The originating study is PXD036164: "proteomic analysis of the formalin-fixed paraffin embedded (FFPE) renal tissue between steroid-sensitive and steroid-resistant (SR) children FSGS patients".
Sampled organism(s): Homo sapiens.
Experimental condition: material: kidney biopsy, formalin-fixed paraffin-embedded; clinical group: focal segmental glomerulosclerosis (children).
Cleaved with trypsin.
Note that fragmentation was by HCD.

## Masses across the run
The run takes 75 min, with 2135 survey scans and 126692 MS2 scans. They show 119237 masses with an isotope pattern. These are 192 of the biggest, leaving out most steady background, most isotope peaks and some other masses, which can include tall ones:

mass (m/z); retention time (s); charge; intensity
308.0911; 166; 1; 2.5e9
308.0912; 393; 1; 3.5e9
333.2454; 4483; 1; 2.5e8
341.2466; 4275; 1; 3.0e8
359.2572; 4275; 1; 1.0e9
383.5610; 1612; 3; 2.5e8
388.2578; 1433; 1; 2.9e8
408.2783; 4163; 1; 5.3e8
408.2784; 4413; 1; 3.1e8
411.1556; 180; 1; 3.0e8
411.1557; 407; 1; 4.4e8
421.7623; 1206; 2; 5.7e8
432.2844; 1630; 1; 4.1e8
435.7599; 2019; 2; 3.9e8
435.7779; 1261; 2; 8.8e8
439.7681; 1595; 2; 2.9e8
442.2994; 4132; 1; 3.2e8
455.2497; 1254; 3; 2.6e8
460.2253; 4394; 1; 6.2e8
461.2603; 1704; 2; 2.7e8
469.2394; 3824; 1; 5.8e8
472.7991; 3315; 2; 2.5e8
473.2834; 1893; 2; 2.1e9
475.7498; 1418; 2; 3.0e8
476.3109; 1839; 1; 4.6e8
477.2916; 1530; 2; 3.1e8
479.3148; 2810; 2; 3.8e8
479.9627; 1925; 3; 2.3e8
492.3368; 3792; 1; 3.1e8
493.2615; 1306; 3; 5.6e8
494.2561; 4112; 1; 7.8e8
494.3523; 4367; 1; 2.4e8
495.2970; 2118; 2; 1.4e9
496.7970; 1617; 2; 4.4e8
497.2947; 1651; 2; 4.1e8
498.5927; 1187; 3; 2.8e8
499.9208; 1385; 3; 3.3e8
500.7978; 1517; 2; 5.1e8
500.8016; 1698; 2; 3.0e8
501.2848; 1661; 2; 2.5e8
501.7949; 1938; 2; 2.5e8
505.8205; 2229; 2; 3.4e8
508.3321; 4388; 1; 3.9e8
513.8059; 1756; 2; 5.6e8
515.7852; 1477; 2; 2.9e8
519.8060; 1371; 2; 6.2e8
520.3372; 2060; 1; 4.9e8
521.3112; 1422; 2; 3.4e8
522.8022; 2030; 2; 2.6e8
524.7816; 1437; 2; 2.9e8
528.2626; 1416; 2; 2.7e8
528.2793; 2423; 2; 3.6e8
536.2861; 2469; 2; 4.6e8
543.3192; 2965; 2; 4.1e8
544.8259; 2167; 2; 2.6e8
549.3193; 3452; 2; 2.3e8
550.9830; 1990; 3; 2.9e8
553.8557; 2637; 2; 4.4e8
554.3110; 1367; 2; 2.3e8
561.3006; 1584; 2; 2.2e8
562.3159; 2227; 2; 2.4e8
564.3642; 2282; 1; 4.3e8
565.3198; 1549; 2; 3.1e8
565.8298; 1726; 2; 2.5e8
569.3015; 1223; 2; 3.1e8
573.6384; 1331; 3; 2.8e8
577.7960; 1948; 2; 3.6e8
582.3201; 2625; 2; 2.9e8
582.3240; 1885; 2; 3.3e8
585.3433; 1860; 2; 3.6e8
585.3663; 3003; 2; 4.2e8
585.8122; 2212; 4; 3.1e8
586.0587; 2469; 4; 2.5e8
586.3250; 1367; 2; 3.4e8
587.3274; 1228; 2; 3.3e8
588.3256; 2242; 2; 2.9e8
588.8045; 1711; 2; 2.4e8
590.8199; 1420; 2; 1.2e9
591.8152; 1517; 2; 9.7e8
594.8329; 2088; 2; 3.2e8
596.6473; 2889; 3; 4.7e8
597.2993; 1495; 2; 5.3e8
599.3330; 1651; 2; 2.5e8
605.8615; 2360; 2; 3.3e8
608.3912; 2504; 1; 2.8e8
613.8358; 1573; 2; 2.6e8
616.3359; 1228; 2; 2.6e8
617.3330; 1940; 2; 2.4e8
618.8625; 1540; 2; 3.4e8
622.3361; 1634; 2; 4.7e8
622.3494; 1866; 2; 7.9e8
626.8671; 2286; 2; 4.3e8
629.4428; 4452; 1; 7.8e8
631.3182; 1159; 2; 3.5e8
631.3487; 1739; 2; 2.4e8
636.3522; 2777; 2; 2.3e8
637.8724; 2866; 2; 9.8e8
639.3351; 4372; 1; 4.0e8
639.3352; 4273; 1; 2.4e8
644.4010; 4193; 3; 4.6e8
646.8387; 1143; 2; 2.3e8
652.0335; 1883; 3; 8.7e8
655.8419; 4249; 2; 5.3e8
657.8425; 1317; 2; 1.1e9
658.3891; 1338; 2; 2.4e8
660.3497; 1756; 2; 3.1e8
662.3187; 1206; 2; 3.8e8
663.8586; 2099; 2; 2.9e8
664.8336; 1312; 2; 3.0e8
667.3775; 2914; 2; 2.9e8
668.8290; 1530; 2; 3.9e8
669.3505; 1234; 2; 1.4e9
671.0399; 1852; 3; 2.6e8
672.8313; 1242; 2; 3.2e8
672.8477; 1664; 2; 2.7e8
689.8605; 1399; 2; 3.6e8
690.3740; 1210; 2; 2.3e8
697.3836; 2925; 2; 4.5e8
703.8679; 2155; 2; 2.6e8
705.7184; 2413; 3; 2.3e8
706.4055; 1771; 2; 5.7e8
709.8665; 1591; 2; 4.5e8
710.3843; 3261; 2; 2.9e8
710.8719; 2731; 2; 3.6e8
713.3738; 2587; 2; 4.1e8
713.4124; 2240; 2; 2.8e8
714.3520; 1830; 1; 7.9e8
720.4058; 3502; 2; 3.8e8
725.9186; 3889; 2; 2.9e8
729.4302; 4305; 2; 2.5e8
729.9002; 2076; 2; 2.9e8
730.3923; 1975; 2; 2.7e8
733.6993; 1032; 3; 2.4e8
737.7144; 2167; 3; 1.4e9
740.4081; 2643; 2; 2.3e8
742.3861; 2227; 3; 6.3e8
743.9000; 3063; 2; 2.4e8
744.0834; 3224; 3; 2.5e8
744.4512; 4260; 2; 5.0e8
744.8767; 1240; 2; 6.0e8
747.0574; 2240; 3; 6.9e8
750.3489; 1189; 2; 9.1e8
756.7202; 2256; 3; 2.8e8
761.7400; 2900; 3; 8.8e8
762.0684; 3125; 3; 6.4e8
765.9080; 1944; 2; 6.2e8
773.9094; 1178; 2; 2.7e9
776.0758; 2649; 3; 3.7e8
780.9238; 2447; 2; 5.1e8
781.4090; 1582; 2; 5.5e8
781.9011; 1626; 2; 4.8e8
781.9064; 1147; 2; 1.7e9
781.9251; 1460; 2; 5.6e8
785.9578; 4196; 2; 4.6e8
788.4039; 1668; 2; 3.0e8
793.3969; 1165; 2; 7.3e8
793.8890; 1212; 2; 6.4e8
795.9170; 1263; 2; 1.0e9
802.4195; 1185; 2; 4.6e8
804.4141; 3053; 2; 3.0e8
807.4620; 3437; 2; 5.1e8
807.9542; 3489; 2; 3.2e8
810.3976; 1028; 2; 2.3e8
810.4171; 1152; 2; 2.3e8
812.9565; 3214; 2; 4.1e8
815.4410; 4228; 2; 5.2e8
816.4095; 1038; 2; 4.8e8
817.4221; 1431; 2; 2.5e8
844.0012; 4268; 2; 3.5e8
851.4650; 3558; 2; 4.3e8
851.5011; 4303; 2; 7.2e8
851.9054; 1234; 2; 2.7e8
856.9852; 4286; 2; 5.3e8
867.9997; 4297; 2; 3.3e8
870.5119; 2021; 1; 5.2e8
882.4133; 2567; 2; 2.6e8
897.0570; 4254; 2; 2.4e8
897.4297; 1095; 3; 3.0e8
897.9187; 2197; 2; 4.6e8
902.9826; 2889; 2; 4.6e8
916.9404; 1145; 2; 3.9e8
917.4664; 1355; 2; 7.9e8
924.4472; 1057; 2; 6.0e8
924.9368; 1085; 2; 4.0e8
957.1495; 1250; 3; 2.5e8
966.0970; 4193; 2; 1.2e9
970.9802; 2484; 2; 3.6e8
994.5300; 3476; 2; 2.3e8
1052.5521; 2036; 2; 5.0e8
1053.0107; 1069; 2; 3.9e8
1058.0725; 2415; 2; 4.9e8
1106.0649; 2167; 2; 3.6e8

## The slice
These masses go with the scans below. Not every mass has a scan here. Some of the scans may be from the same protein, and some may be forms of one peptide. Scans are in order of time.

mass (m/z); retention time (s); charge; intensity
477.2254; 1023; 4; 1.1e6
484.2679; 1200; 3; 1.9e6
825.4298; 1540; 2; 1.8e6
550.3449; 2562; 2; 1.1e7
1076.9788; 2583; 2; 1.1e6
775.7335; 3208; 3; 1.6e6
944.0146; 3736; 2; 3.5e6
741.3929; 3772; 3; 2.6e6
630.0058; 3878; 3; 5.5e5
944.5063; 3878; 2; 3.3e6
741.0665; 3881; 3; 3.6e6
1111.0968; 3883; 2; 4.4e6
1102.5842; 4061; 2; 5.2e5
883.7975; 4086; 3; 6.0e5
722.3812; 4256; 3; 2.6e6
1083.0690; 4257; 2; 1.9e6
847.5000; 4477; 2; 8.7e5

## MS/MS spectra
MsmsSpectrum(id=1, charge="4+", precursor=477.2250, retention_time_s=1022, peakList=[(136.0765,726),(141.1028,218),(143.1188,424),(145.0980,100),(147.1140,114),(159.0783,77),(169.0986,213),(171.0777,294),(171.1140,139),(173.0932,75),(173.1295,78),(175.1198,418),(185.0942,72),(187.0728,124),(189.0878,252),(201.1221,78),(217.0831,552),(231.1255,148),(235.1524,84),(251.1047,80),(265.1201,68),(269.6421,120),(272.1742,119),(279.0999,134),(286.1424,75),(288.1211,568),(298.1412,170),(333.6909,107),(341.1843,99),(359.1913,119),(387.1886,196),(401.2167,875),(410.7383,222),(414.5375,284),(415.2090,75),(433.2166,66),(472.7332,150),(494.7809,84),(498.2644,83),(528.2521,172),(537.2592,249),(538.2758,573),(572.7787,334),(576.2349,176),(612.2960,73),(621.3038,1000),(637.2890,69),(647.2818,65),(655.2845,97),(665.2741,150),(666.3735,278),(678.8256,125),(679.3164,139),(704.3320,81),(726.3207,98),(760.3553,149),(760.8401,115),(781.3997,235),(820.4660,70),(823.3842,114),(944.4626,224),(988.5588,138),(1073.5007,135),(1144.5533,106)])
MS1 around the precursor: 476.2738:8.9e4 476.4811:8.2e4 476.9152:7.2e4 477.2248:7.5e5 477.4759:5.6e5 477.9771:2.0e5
Top hit: TDAVYDPAEYDKHPER
Conf.: very high
Also possible: -
Source protein: Alpha-aminoadipic semialdehyde synthase, mitochondrial (AASS, Q9UDR5)
Peak identities: imm(Y) 136.0765, int PA-CO 141.1028, int AV-CO 143.1188, int DA-CO 159.0783, int PA 169.0986, int AV 171.1140, y1+ 175.1198, int DA 187.0728, a2+ 189.0878, b2+ 217.0831, int YD-CO 251.1047, y4++ 269.6421, int YD 279.0999, int DAV 286.1424, b3+ 288.1211, int PAE 298.1412, y5++ 333.6909, b4+ 387.1886, y3+ 401.2167, y10+++ 414.5375, y7++ 472.7332, y8-H2O++ 528.2521, y8++ 537.2592, y4+ 538.2758, y9++ 572.7787, int PAEYD 576.2349, y10-H2O++ 612.2960, y10++ 621.3038, a6+ 637.2890, b6+ 665.2741, y5+ 666.3735, y11++ 678.8256, int PAEYDK 704.3320, y12++ 760.3553, y6+ 781.3997, y7+ 944.4626, y8+ 1073.5007, y9+ 1144.5533

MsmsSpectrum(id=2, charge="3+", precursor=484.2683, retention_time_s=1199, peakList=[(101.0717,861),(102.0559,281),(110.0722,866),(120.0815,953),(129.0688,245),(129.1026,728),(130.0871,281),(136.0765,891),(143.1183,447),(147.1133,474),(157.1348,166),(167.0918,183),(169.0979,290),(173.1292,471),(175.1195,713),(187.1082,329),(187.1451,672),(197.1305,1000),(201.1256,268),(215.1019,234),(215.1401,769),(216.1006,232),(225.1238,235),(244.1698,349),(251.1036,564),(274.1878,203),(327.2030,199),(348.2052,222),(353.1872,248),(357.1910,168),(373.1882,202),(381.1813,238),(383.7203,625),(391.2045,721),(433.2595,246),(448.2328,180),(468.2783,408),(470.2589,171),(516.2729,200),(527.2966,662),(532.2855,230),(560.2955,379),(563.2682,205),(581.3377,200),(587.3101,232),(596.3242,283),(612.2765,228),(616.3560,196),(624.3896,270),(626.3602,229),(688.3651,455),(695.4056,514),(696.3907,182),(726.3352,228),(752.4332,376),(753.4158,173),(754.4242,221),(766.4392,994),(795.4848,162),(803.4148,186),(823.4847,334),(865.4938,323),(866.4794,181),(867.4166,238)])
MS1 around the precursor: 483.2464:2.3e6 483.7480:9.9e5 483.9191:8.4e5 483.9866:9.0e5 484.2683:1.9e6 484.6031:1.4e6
Top hit: ELQNTVANLH(cam)VR
Conf.: low
Also possible: -
Source protein: Secretory carrier-associated membrane protein 2 (SCAMP2, O15127), if the peptide is right
Peak identities: imm(Q) 101.0717, a1+ 102.0559, imm(H) 110.0722, y1+ 175.1195, a2+ 215.1401, b2-H2O+ 225.1238, y2+ 274.1878, y5++ 348.2052, b3-H2O+ 353.1872, y6++ 383.7203, y7++ 433.2595, y3+ 468.2783, y9-NH3++ 532.2855, y10-NH3++ 596.3242, y5+ 695.4056, y6+ 766.4392, y7+ 865.4938

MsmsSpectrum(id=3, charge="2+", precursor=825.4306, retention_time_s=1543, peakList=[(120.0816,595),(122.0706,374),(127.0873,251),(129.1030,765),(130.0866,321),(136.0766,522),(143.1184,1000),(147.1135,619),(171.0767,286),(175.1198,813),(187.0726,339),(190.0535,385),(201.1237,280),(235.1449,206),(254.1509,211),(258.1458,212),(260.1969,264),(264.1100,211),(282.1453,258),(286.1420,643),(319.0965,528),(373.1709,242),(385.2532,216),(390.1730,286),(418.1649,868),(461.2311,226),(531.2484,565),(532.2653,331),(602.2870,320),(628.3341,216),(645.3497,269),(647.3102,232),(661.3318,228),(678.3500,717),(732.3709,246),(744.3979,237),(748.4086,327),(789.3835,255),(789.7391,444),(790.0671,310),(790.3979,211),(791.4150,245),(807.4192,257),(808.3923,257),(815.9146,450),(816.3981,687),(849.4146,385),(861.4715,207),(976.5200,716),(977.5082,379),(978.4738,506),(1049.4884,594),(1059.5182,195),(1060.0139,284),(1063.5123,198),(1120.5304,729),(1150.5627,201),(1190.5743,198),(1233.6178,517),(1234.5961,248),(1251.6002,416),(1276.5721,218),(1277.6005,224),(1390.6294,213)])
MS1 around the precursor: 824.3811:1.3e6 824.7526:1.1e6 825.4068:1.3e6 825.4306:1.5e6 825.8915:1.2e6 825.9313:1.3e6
Top hit: DAVITSNGTLPDK(fo)YK
Conf.: high
Also possible: -
Source protein: Alpha-aminoadipic semialdehyde synthase, mitochondrial (AASS, Q9UDR5)
Peak identities: y1-H2O+ 129.1030, y1-NH3+ 130.0866, imm(Y) 136.0766, y1+ 147.1135, b2+ 187.0726, a3+ 258.1458, b3+ 286.1420, y9++ 532.2653, y5-NH3+ 661.3318, y5+ 678.3500, y6+ 791.4150, y10+ 1150.5627, y11-H2O+ 1233.6178, y11-NH3+ 1234.5961, y11+ 1251.6002

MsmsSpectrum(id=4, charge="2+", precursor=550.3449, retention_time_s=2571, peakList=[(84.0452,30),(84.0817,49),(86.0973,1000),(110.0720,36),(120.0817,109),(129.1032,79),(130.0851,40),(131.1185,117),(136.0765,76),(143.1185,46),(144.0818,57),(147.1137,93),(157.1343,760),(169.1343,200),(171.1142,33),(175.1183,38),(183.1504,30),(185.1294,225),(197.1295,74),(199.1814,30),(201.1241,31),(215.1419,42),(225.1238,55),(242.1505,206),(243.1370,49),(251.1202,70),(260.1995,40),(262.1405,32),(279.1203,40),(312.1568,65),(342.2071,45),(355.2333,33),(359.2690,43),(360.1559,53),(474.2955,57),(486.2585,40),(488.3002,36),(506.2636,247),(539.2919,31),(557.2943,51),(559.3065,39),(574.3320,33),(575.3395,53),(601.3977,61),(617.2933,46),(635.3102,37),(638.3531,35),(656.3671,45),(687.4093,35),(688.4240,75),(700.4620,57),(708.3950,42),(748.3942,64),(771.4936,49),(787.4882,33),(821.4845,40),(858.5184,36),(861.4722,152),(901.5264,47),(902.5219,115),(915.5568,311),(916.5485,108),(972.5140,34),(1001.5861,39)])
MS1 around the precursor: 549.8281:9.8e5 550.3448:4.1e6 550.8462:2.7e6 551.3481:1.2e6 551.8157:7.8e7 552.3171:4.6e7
Top hit: AIGSAVLEVIK
Conf.: very high
Also possible: -
Source protein: Alanine--glyoxylate aminotransferase 2, mitochondrial (AGXT2, Q9BYV1)
Peak identities: imm(E-H2O) 84.0452, imm(K-NH3) 84.0817, imm(L/I) 86.0973, y1-H2O+ 129.1032, y1-NH3+ 130.0851, int IG-CO 143.1185, y1+ 147.1137, a2+ 157.1343, int IG 171.1142, b2+ 185.1294, int LE-CO 215.1419, int LE-H2O 225.1238, b3+ 242.1505, int LE 243.1370, y2+ 260.1995, int VLE 342.2071, y3+ 359.2690, y4+ 488.3002, y5+ 601.3977, y6+ 700.4620, y7+ 771.4936, y8+ 858.5184, y9+ 915.5568

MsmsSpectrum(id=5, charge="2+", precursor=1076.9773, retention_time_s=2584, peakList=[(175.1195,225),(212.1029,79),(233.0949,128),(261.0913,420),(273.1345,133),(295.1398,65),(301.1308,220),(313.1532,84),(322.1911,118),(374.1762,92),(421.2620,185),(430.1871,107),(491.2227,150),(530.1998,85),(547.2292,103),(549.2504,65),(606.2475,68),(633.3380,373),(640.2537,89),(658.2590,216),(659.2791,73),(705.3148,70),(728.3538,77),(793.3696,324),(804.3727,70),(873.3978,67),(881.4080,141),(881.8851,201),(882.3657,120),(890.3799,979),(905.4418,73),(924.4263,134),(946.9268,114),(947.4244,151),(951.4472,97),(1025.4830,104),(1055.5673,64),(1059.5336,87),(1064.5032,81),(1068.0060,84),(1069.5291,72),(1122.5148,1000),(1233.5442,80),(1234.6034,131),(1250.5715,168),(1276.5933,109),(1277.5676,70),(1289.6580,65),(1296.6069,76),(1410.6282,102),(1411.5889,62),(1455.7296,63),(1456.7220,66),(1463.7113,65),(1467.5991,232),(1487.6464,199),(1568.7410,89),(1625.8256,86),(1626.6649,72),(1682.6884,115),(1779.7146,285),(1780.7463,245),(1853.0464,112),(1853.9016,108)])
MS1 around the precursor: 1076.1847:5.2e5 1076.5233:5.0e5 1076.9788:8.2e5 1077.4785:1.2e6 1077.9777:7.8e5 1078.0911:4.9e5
Top hit: MELPGGTGC(cam)QPTMC(cam)PDVFR
Conf.: very high
Also possible: -
Source protein: Alanine--glyoxylate aminotransferase 2, mitochondrial (AGXT2, Q9BYV1)
Peak identities: y1+ 175.1195, int PGG 212.1029, a2+ 233.0949, b2+ 261.0913, int PGGT 313.1532, y2+ 322.1911, b3+ 374.1762, y3+ 421.2620, y5+ 633.3380, y6+ 793.3696, y16-NH3++ 881.8851, y16++ 890.3799, y17++ 946.9268, y17++ isotope 947.4244, y9+ 1122.5148, y10-NH3+ 1233.5442, y10+ 1250.5715, y12+ 1467.5991, y15+ 1682.6884

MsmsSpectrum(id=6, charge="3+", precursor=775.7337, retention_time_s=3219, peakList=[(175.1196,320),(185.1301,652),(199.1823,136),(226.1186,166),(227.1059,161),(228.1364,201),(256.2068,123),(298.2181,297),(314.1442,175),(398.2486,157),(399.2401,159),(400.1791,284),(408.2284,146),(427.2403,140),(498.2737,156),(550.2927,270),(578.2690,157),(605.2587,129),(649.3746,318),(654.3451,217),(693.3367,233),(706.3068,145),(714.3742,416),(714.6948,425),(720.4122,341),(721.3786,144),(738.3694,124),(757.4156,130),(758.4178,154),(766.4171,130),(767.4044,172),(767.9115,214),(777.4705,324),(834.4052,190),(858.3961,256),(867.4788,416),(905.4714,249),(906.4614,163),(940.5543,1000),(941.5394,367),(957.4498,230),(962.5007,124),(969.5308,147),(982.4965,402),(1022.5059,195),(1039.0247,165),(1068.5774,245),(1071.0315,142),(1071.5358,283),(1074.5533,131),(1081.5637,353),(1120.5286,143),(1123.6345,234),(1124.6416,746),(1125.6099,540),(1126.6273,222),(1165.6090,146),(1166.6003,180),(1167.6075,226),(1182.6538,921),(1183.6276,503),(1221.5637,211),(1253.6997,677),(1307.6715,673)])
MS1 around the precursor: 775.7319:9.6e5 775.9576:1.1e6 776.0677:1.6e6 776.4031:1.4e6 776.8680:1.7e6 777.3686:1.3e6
Top hit: IAPSM(ox)C(cam)ITKPEVDFAVEVFR
Conf.: very high
Also possible: -
Source protein: Alanine--glyoxylate aminotransferase 2, mitochondrial (AGXT2, Q9BYV1)
Peak identities: y1+ 175.1196, b2+ 185.1301, y4+ 550.2927, y5+ 649.3746, y11++ 654.3451, y6+ 720.4122, y7+ 867.4788, y15++ 905.4714, y8+ 982.4965, y17++ 1022.5059, y18++ 1071.0315, y18++ isotope 1071.5358, y9+ 1081.5637, y11+ 1307.6715

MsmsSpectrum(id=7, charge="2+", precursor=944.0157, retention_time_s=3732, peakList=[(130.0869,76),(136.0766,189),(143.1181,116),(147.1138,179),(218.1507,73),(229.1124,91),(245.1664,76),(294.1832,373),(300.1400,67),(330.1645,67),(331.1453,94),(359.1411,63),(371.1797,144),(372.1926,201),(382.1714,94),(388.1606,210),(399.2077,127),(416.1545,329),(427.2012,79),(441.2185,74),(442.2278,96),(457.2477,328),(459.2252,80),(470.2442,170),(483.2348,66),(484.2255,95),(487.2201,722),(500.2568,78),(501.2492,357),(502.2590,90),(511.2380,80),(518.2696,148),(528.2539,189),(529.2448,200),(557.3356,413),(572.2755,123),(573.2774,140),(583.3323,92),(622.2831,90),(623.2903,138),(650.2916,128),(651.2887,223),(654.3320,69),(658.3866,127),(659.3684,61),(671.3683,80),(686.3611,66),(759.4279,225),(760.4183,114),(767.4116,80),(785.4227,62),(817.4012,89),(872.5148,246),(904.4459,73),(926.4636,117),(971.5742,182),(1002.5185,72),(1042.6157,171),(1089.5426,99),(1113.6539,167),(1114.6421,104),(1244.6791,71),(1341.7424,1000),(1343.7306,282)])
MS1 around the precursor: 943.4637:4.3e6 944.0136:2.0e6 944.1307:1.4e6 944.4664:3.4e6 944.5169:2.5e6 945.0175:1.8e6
Top hit: GIGNGFPMAAVITTPEIAK
Conf.: very high
Also possible: -
Source protein: Alanine--glyoxylate aminotransferase 2, mitochondrial (AGXT2, Q9BYV1)
Peak identities: y1-NH3+ 130.0869, a2+ 143.1181, y1+ 147.1138, y2+ 218.1507, int PMA 300.1400, b5-NH3+ 382.1714, int PMAAV 470.2442, b6-H2O+ 528.2539, b6-NH3+ 529.2448, y5+ 557.3356, int PMAAVI 583.3323, y6+ 658.3866, y13++ 671.3683, y7+ 759.4279, y8+ 872.5148, y9+ 971.5742, y10+ 1042.6157, y11+ 1113.6539, y12+ 1244.6791, y13+ 1341.7424

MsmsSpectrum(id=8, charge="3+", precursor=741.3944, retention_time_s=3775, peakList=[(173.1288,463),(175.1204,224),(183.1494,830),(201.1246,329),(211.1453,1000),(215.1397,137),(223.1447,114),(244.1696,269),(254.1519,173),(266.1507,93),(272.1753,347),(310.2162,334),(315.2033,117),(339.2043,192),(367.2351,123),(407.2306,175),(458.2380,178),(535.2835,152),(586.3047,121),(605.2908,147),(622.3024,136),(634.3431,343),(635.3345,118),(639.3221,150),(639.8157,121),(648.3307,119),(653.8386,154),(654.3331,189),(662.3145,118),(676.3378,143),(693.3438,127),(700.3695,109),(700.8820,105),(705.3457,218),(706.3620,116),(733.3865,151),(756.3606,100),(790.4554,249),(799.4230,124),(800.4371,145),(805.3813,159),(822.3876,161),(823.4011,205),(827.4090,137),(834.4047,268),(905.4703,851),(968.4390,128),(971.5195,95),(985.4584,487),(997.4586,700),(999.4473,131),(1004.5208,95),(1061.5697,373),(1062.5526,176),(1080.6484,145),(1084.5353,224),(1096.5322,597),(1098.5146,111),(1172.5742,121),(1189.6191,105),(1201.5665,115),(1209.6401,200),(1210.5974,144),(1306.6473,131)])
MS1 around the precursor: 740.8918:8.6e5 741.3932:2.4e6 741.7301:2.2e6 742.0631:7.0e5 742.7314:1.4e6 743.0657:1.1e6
Top hit: SIAGFFAEPIQGVN(deam)GVVQYPK
Conf.: high
Also possible: -
Source protein: Alanine--glyoxylate aminotransferase 2, mitochondrial (AGXT2, Q9BYV1)
Peak identities: a2+ 173.1288, b2+ 201.1246, y2+ 244.1696, b3-H2O+ 254.1519, int PIQ 339.2043, y3+ 407.2306, b5-H2O+ 458.2380, y4+ 535.2835, b7-H2O+ 676.3378, y13++ 700.3695, y7+ 790.4554, y15++ 800.4371, b8-H2O+ 805.3813, b8+ 823.4011, y8+ 905.4703, y10+ 1061.5697, y11-NH3+ 1172.5742, y11+ 1189.6191, b12-NH3+ 1201.5665

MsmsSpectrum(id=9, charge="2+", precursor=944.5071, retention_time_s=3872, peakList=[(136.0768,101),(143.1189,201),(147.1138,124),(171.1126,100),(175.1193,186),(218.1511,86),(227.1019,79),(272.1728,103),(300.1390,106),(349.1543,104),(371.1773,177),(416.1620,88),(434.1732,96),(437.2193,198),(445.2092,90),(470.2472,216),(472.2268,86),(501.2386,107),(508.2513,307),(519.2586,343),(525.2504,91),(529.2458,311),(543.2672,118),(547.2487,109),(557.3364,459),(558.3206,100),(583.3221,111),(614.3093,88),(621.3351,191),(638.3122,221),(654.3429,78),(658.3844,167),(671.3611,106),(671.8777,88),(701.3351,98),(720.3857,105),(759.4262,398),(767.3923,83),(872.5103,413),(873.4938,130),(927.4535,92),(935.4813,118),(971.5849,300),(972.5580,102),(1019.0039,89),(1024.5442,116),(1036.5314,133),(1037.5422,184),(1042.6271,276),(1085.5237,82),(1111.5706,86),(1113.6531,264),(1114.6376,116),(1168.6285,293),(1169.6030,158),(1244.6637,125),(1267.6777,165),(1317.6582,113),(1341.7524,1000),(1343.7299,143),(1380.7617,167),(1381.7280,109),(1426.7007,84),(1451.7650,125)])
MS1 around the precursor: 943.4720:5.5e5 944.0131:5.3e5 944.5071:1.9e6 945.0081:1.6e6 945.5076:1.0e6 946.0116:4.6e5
Compared with scan 7, the neutral mass is about 0.98 Da heavier. Shared peaks include that scan's y5+, y6+, y7+, y8+, y9+, y10+, y11+ and y13+.
Top hit: GIGN(deam)GFPMAAVITTPEIAK
Conf.: high
Also possible: -
Source protein: Alanine--glyoxylate aminotransferase 2, mitochondrial (AGXT2, Q9BYV1)
Peak identities: a2+ 143.1189, y1+ 147.1138, b2+ 171.1126, y2+ 218.1511, int PE 227.1019, int PMA 300.1390, int PMAA 371.1773, int PMAAV 470.2472, a6+ 519.2586, b6-H2O+ 529.2458, b6+ 547.2487, y5+ 557.3364, y6+ 658.3844, y7+ 759.4262, y8+ 872.5103, precursor-H2O++ 935.4813, y9+ 971.5849, y10+ 1042.6271, b12-H2O+ 1111.5706, y11+ 1113.6531, y13+ 1341.7524

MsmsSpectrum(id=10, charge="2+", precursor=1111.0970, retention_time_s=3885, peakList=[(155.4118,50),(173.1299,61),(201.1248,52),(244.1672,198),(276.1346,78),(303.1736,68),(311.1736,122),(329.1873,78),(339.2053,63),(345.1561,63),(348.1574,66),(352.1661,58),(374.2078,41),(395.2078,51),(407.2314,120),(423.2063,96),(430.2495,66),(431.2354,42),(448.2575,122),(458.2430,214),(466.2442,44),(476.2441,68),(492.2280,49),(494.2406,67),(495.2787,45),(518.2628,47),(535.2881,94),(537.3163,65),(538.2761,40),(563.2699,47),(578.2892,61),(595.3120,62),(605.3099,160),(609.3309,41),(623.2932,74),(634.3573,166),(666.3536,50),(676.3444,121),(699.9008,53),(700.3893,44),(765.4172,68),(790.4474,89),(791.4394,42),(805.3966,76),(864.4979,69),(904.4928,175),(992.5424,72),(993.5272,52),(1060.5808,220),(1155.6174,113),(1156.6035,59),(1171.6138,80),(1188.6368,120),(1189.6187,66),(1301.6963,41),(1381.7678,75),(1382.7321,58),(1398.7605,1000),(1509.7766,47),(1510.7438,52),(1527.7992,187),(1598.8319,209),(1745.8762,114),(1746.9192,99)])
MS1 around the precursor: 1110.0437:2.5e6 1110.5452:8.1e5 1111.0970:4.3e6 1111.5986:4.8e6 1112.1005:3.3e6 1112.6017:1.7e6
Compared with scan 8, the neutral mass is about 0.98 Da lighter. The peaks in common include that scan's b2+, y2+, y3+, y4+ and y7+. Shifted by that mass: scan 8's y8+ to 904.4928, y10+ to 1060.5808, y11+ to 1188.6368.
Top hit: SIAGFFAEPIQGVNGVVQYPK
Conf.: very high
Also possible: -
Source protein: Alanine--glyoxylate aminotransferase 2, mitochondrial (AGXT2, Q9BYV1)
Peak identities: a2+ 173.1299, b2+ 201.1248, y2+ 244.1672, int AGF 276.1346, b4-H2O+ 311.1736, b4+ 329.1873, int PIQ 339.2053, int FAE 348.1574, int GFF 352.1661, y3+ 407.2314, int AGFF 423.2063, a5+ 448.2575, b5-H2O+ 458.2430, b5+ 476.2441, y4-NH3+ 518.2628, y4+ 535.2881, b6-H2O+ 605.3099, y5+ 634.3573, b7-H2O+ 676.3444, y13++ 699.9008, y7+ 790.4474, b8-H2O+ 805.3966, y8+ 904.4928, y10+ 1060.5808, y11-NH3+ 1171.6138, y11+ 1188.6368, y12+ 1301.6963, y13-NH3+ 1381.7678, y13+ 1398.7605, y14-H2O+ 1509.7766, y14+ 1527.7992, y15+ 1598.8319

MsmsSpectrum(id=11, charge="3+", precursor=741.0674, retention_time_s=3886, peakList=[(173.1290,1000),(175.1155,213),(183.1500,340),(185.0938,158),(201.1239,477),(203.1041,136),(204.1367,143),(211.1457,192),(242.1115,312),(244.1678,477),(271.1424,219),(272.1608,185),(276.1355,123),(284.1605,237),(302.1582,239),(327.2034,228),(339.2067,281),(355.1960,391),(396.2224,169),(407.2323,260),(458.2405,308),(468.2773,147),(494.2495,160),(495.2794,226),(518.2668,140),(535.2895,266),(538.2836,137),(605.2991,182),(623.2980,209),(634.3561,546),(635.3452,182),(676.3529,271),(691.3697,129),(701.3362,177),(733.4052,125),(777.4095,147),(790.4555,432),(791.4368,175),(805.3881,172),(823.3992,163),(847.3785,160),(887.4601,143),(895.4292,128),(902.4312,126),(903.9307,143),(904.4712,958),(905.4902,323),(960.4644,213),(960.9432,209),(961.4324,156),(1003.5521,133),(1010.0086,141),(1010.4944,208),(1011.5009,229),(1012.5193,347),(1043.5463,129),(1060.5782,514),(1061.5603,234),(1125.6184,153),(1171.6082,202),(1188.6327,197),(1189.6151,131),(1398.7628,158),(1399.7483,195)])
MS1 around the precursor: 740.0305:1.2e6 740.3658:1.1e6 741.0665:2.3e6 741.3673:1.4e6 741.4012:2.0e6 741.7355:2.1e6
Same neutral mass as scan 10, at another charge and at about the same time. Shared peaks include scan 10's y2+, y3+, y4+, y5+, y7+, y10+, y11+ and y13+.
Top hit: SIAGFFAEPIQGVNGVVQYPK
Conf.: very high
Also possible: -
Source protein: Alanine--glyoxylate aminotransferase 2, mitochondrial (AGXT2, Q9BYV1)
Peak identities: a2+ 173.1290, int PI-CO 183.1500, b2+ 201.1239, int PI 211.1457, y2+ 244.1678, int GVN 271.1424, b3+ 272.1608, int AGF 276.1355, int VVQ 327.2034, int PIQG 396.2224, y3+ 407.2323, b5-H2O+ 458.2405, y4-NH3+ 518.2668, y4+ 535.2895, b6-H2O+ 605.2991, y5+ 634.3561, b7-H2O+ 676.3529, y13-NH3++ 691.3697, y7+ 790.4555, b8-H2O+ 805.3881, b8+ 823.3992, y8-NH3+ 887.4601, b9-H2O+ 902.4312, y8+ 904.4712, y9+ 1003.5521, y10-NH3+ 1043.5463, y10+ 1060.5782, y11-NH3+ 1171.6082, y11+ 1188.6327, y13+ 1398.7628

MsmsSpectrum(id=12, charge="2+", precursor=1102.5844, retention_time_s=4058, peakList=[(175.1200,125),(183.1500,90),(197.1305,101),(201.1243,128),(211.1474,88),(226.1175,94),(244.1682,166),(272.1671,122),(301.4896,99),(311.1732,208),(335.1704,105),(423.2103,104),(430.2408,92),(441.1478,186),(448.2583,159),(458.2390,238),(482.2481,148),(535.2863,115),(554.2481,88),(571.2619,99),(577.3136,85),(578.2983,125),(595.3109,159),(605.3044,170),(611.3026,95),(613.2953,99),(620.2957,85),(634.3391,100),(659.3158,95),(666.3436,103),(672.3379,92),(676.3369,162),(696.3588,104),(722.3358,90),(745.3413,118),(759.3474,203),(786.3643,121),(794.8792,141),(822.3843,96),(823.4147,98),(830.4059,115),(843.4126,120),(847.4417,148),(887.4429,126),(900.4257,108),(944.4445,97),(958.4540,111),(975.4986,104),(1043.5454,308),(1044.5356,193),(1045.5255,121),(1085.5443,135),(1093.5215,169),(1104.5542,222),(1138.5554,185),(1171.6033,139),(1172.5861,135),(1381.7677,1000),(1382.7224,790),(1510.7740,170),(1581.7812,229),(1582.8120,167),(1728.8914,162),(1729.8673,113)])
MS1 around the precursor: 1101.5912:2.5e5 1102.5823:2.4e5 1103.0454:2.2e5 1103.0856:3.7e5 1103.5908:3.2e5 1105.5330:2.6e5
Top hit: SIAGFFAEPIQGVN(-nh3)GVVQYPK
Conf.: very low
Also possible: -
Source protein: Alanine--glyoxylate aminotransferase 2, mitochondrial (AGXT2, Q9BYV1), if the peptide is right
Peak identities: b2+ 201.1243, y2+ 244.1682, b4-H2O+ 311.1732, b5-H2O+ 458.2390, y4+ 535.2863, b6-H2O+ 605.3044, y12-NH3++ 634.3391, b7-H2O+ 676.3369, b8+ 823.4147, y10+ 1043.5454, y11+ 1171.6033, y13+ 1381.7677, y14+ 1510.7740, y16+ 1728.8914

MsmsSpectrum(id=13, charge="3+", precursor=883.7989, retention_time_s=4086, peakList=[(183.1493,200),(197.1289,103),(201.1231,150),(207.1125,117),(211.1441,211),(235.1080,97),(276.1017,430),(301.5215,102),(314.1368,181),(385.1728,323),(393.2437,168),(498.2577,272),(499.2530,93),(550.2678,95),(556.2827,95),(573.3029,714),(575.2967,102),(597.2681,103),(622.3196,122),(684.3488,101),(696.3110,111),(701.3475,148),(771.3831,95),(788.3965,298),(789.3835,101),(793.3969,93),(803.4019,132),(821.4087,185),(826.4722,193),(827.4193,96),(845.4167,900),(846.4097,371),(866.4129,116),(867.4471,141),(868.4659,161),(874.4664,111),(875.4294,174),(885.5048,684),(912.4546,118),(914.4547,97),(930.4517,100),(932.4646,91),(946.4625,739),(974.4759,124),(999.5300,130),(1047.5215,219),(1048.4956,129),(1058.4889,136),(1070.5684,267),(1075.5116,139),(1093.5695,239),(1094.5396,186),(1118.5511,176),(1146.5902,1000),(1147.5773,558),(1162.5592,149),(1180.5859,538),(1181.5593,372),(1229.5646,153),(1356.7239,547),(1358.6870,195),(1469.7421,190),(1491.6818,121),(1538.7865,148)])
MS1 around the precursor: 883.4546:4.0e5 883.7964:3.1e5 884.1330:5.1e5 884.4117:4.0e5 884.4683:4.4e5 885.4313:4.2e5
Top hit: (fo)-VGEALVSHPEVPLISFTGSQPTAER
Conf.: moderate
Also possible: -
Source protein: 2-aminomuconic semialdehyde dehydrogenase (ALDH8A1, Q9H2A2), if the peptide is right
Peak identities: int PL-CO 183.1493, int VP 197.1289, int IS 201.1231, int SF-CO 207.1125, int PL 211.1441, int SF 235.1080, b3+ 314.1368, b4+ 385.1728, b5+ 498.2577, y5-NH3+ 556.2827, y5+ 573.3029, b12++ 622.3196, b7+ 684.3488, y6+ 701.3475, y7+ 788.3965, b8-H2O+ 803.4019, b8+ 821.4087, y8+ 845.4167, y9+ 946.4625, b10+ 1047.5215, y10-H2O+ 1075.5116, b11+ 1146.5902, y11-H2O+ 1162.5592, b13+ 1356.7239

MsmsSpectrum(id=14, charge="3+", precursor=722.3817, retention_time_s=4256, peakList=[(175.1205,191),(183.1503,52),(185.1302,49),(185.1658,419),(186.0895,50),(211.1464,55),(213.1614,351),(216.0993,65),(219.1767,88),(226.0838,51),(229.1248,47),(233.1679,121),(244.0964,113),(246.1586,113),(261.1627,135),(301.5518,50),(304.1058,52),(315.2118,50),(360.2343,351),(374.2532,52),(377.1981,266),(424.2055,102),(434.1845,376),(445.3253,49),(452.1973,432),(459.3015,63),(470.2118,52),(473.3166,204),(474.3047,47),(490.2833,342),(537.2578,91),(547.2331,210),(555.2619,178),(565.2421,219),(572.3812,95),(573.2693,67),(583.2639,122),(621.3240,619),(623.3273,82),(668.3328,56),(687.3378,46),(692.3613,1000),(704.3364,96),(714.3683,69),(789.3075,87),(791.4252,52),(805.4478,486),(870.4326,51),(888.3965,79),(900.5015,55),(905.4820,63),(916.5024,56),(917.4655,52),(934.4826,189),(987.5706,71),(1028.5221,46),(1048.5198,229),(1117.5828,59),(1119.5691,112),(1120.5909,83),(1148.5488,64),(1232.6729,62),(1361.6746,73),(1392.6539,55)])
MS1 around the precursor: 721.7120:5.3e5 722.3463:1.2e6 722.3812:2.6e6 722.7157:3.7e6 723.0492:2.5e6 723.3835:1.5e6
Top hit: VIFLVNSGSEANELAMLMAR
Conf.: very high
Also possible: -
Source protein: Alanine--glyoxylate aminotransferase 2, mitochondrial (AGXT2, Q9BYV1)
Peak identities: y1+ 175.1205, int LA 185.1302, a2+ 185.1658, int AN 186.0895, b2+ 213.1614, int NE-CO 216.0993, int NE-H2O 226.0838, int IF-CO 233.1679, int NE 244.0964, y2+ 246.1586, int IF 261.1627, b3+ 360.2343, y3+ 377.1981, b4+ 473.3166, y4+ 490.2833, b5+ 572.3812, y5+ 621.3240, y12++ 668.3328, y6+ 692.3613, y7+ 805.4478, y8-NH3+ 917.4655, y8+ 934.4826, b10-H2O+ 1028.5221, y9+ 1048.5198, b11+ 1117.5828, y10+ 1119.5691, y13+ 1392.6539

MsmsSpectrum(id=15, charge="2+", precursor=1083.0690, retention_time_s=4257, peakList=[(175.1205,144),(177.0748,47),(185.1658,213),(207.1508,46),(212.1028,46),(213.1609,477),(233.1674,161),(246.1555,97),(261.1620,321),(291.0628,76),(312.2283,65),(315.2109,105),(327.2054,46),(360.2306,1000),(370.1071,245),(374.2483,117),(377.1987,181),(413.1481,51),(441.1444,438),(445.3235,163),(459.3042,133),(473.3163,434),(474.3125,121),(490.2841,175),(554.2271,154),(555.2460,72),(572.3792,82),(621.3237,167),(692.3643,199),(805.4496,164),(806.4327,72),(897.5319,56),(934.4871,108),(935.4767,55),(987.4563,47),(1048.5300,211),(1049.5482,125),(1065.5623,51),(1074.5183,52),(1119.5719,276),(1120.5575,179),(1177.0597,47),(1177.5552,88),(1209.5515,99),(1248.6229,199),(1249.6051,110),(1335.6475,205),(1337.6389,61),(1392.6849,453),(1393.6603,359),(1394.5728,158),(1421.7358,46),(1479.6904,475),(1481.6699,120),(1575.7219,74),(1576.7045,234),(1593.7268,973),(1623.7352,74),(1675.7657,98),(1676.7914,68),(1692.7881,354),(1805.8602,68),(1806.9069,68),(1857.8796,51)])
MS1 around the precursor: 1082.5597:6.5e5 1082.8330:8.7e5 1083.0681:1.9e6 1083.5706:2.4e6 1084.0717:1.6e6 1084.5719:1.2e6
Same neutral mass as scan 14, at another charge and at about the same time. Shared peaks include that scan's y3+, y4+, y5+, y6+, y7+, y8+, y9+ and y10+.
Top hit: VIFLVNSGSEANELAMLMAR
Conf.: very high
Also possible: -
Source protein: Alanine--glyoxylate aminotransferase 2, mitochondrial (AGXT2, Q9BYV1)
Peak identities: y1+ 175.1205, a2+ 185.1658, b2+ 213.1609, int IF-CO 233.1674, y2+ 246.1555, int IF 261.1620, int LVN 327.2054, b3+ 360.2306, int IFL 374.2483, y3+ 377.1987, a4+ 445.3235, b4+ 473.3163, y4+ 490.2841, b5+ 572.3792, y5+ 621.3237, y6+ 692.3643, y7+ 805.4496, y8+ 934.4871, y9+ 1048.5300, y10+ 1119.5719, y11+ 1248.6229, y12+ 1335.6475, y13+ 1392.6849, y14+ 1479.6904, y15-H2O+ 1575.7219, y15-NH3+ 1576.7045, y15+ 1593.7268, y16-NH3+ 1675.7657, y16+ 1692.7881

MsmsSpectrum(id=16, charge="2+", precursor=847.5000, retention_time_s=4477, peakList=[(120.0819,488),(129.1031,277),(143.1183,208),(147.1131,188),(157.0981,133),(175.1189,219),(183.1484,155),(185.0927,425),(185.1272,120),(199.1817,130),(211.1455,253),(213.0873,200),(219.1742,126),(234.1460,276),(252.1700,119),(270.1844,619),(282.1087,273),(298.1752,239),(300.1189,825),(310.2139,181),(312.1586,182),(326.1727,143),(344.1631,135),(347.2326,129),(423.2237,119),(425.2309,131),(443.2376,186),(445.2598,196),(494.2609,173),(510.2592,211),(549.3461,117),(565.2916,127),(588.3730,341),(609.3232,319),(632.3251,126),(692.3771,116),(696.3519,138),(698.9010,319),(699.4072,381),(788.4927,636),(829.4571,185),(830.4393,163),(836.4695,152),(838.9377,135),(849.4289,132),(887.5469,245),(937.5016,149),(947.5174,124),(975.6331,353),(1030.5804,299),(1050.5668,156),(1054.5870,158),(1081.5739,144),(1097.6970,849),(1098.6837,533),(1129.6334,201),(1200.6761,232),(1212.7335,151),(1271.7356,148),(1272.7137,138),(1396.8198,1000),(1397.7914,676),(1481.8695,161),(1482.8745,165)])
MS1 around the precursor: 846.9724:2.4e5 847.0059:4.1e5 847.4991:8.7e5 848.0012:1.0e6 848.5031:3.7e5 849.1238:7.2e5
Top hit: (fo)-VGIPSDPLVSIGALISK
Conf.: high
Also possible: -
Source protein: 2-aminomuconic semialdehyde dehydrogenase (ALDH8A1, Q9H2A2)
Peak identities: y1-H2O+ 129.1031, y1+ 147.1131, a2+ 157.0981, b2+ 185.0927, y2+ 234.1460, a3+ 270.1844, int PSD-H2O 282.1087, b3+ 298.1752, int PSD 300.1189, int PLV 310.2139, int DPL 326.1727, y3+ 347.2326, int PSDPL 510.2592, y11++ 549.3461, y6+ 588.3730, int PSDPLV 609.3232, y14++ 698.9010, y14++ isotope 699.4072, y8+ 788.4927, y9+ 887.5469, y11+ 1097.6970, y12+ 1212.7335, y14+ 1396.8198

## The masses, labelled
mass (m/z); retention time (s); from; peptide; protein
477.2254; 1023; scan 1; TDAVYDPAEYDKHPER; AASS
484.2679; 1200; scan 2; ELQNTVANLH(cam)VR (only a guess); SCAMP2, if the peptide is right
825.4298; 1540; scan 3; DAVITSNGTLPDK(fo)YK; AASS
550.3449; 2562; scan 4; AIGSAVLEVIK; AGXT2
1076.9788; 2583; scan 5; MELPGGTGC(cam)QPTMC(cam)PDVFR; AGXT2
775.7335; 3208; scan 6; IAPSM(ox)C(cam)ITKPEVDFAVEVFR; AGXT2
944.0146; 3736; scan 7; GIGNGFPMAAVITTPEIAK; AGXT2
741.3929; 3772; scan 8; SIAGFFAEPIQGVN(deam)GVVQYPK; AGXT2
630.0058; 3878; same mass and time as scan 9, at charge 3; GIGN(deam)GFPMAAVITTPEIAK; AGXT2
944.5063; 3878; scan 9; GIGN(deam)GFPMAAVITTPEIAK; AGXT2
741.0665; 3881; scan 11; SIAGFFAEPIQGVNGVVQYPK; AGXT2
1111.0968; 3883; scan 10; SIAGFFAEPIQGVNGVVQYPK; AGXT2
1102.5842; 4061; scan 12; SIAGFFAEPIQGVN(-nh3)GVVQYPK (only a guess); AGXT2, if the peptide is right
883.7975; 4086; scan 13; (fo)-VGEALVSHPEVPLISFTGSQPTAER (uncertain); ALDH8A1, if the peptide is right
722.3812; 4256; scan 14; VIFLVNSGSEANELAMLMAR; AGXT2
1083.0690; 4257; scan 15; VIFLVNSGSEANELAMLMAR; AGXT2
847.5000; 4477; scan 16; (fo)-VGIPSDPLVSIGALISK; ALDH8A1

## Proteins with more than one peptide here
- Scans 1 and 3: 2 peptides of Alpha-aminoadipic semialdehyde synthase, mitochondrial (AASS, Q9UDR5). These scans cover residues 275-290 and 446-460 of its 926 residues.
- Scans 4, 5, 6, 7, 8, 9, 10, 11, 14 and 15: 6 peptides of Alanine--glyoxylate aminotransferase 2, mitochondrial (AGXT2, Q9BYV1). These scans cover residues 163-182, 215-233, 280-300, 351-369, 389-399 and 483-502 of its 514 residues. Scan 12 may belong here too.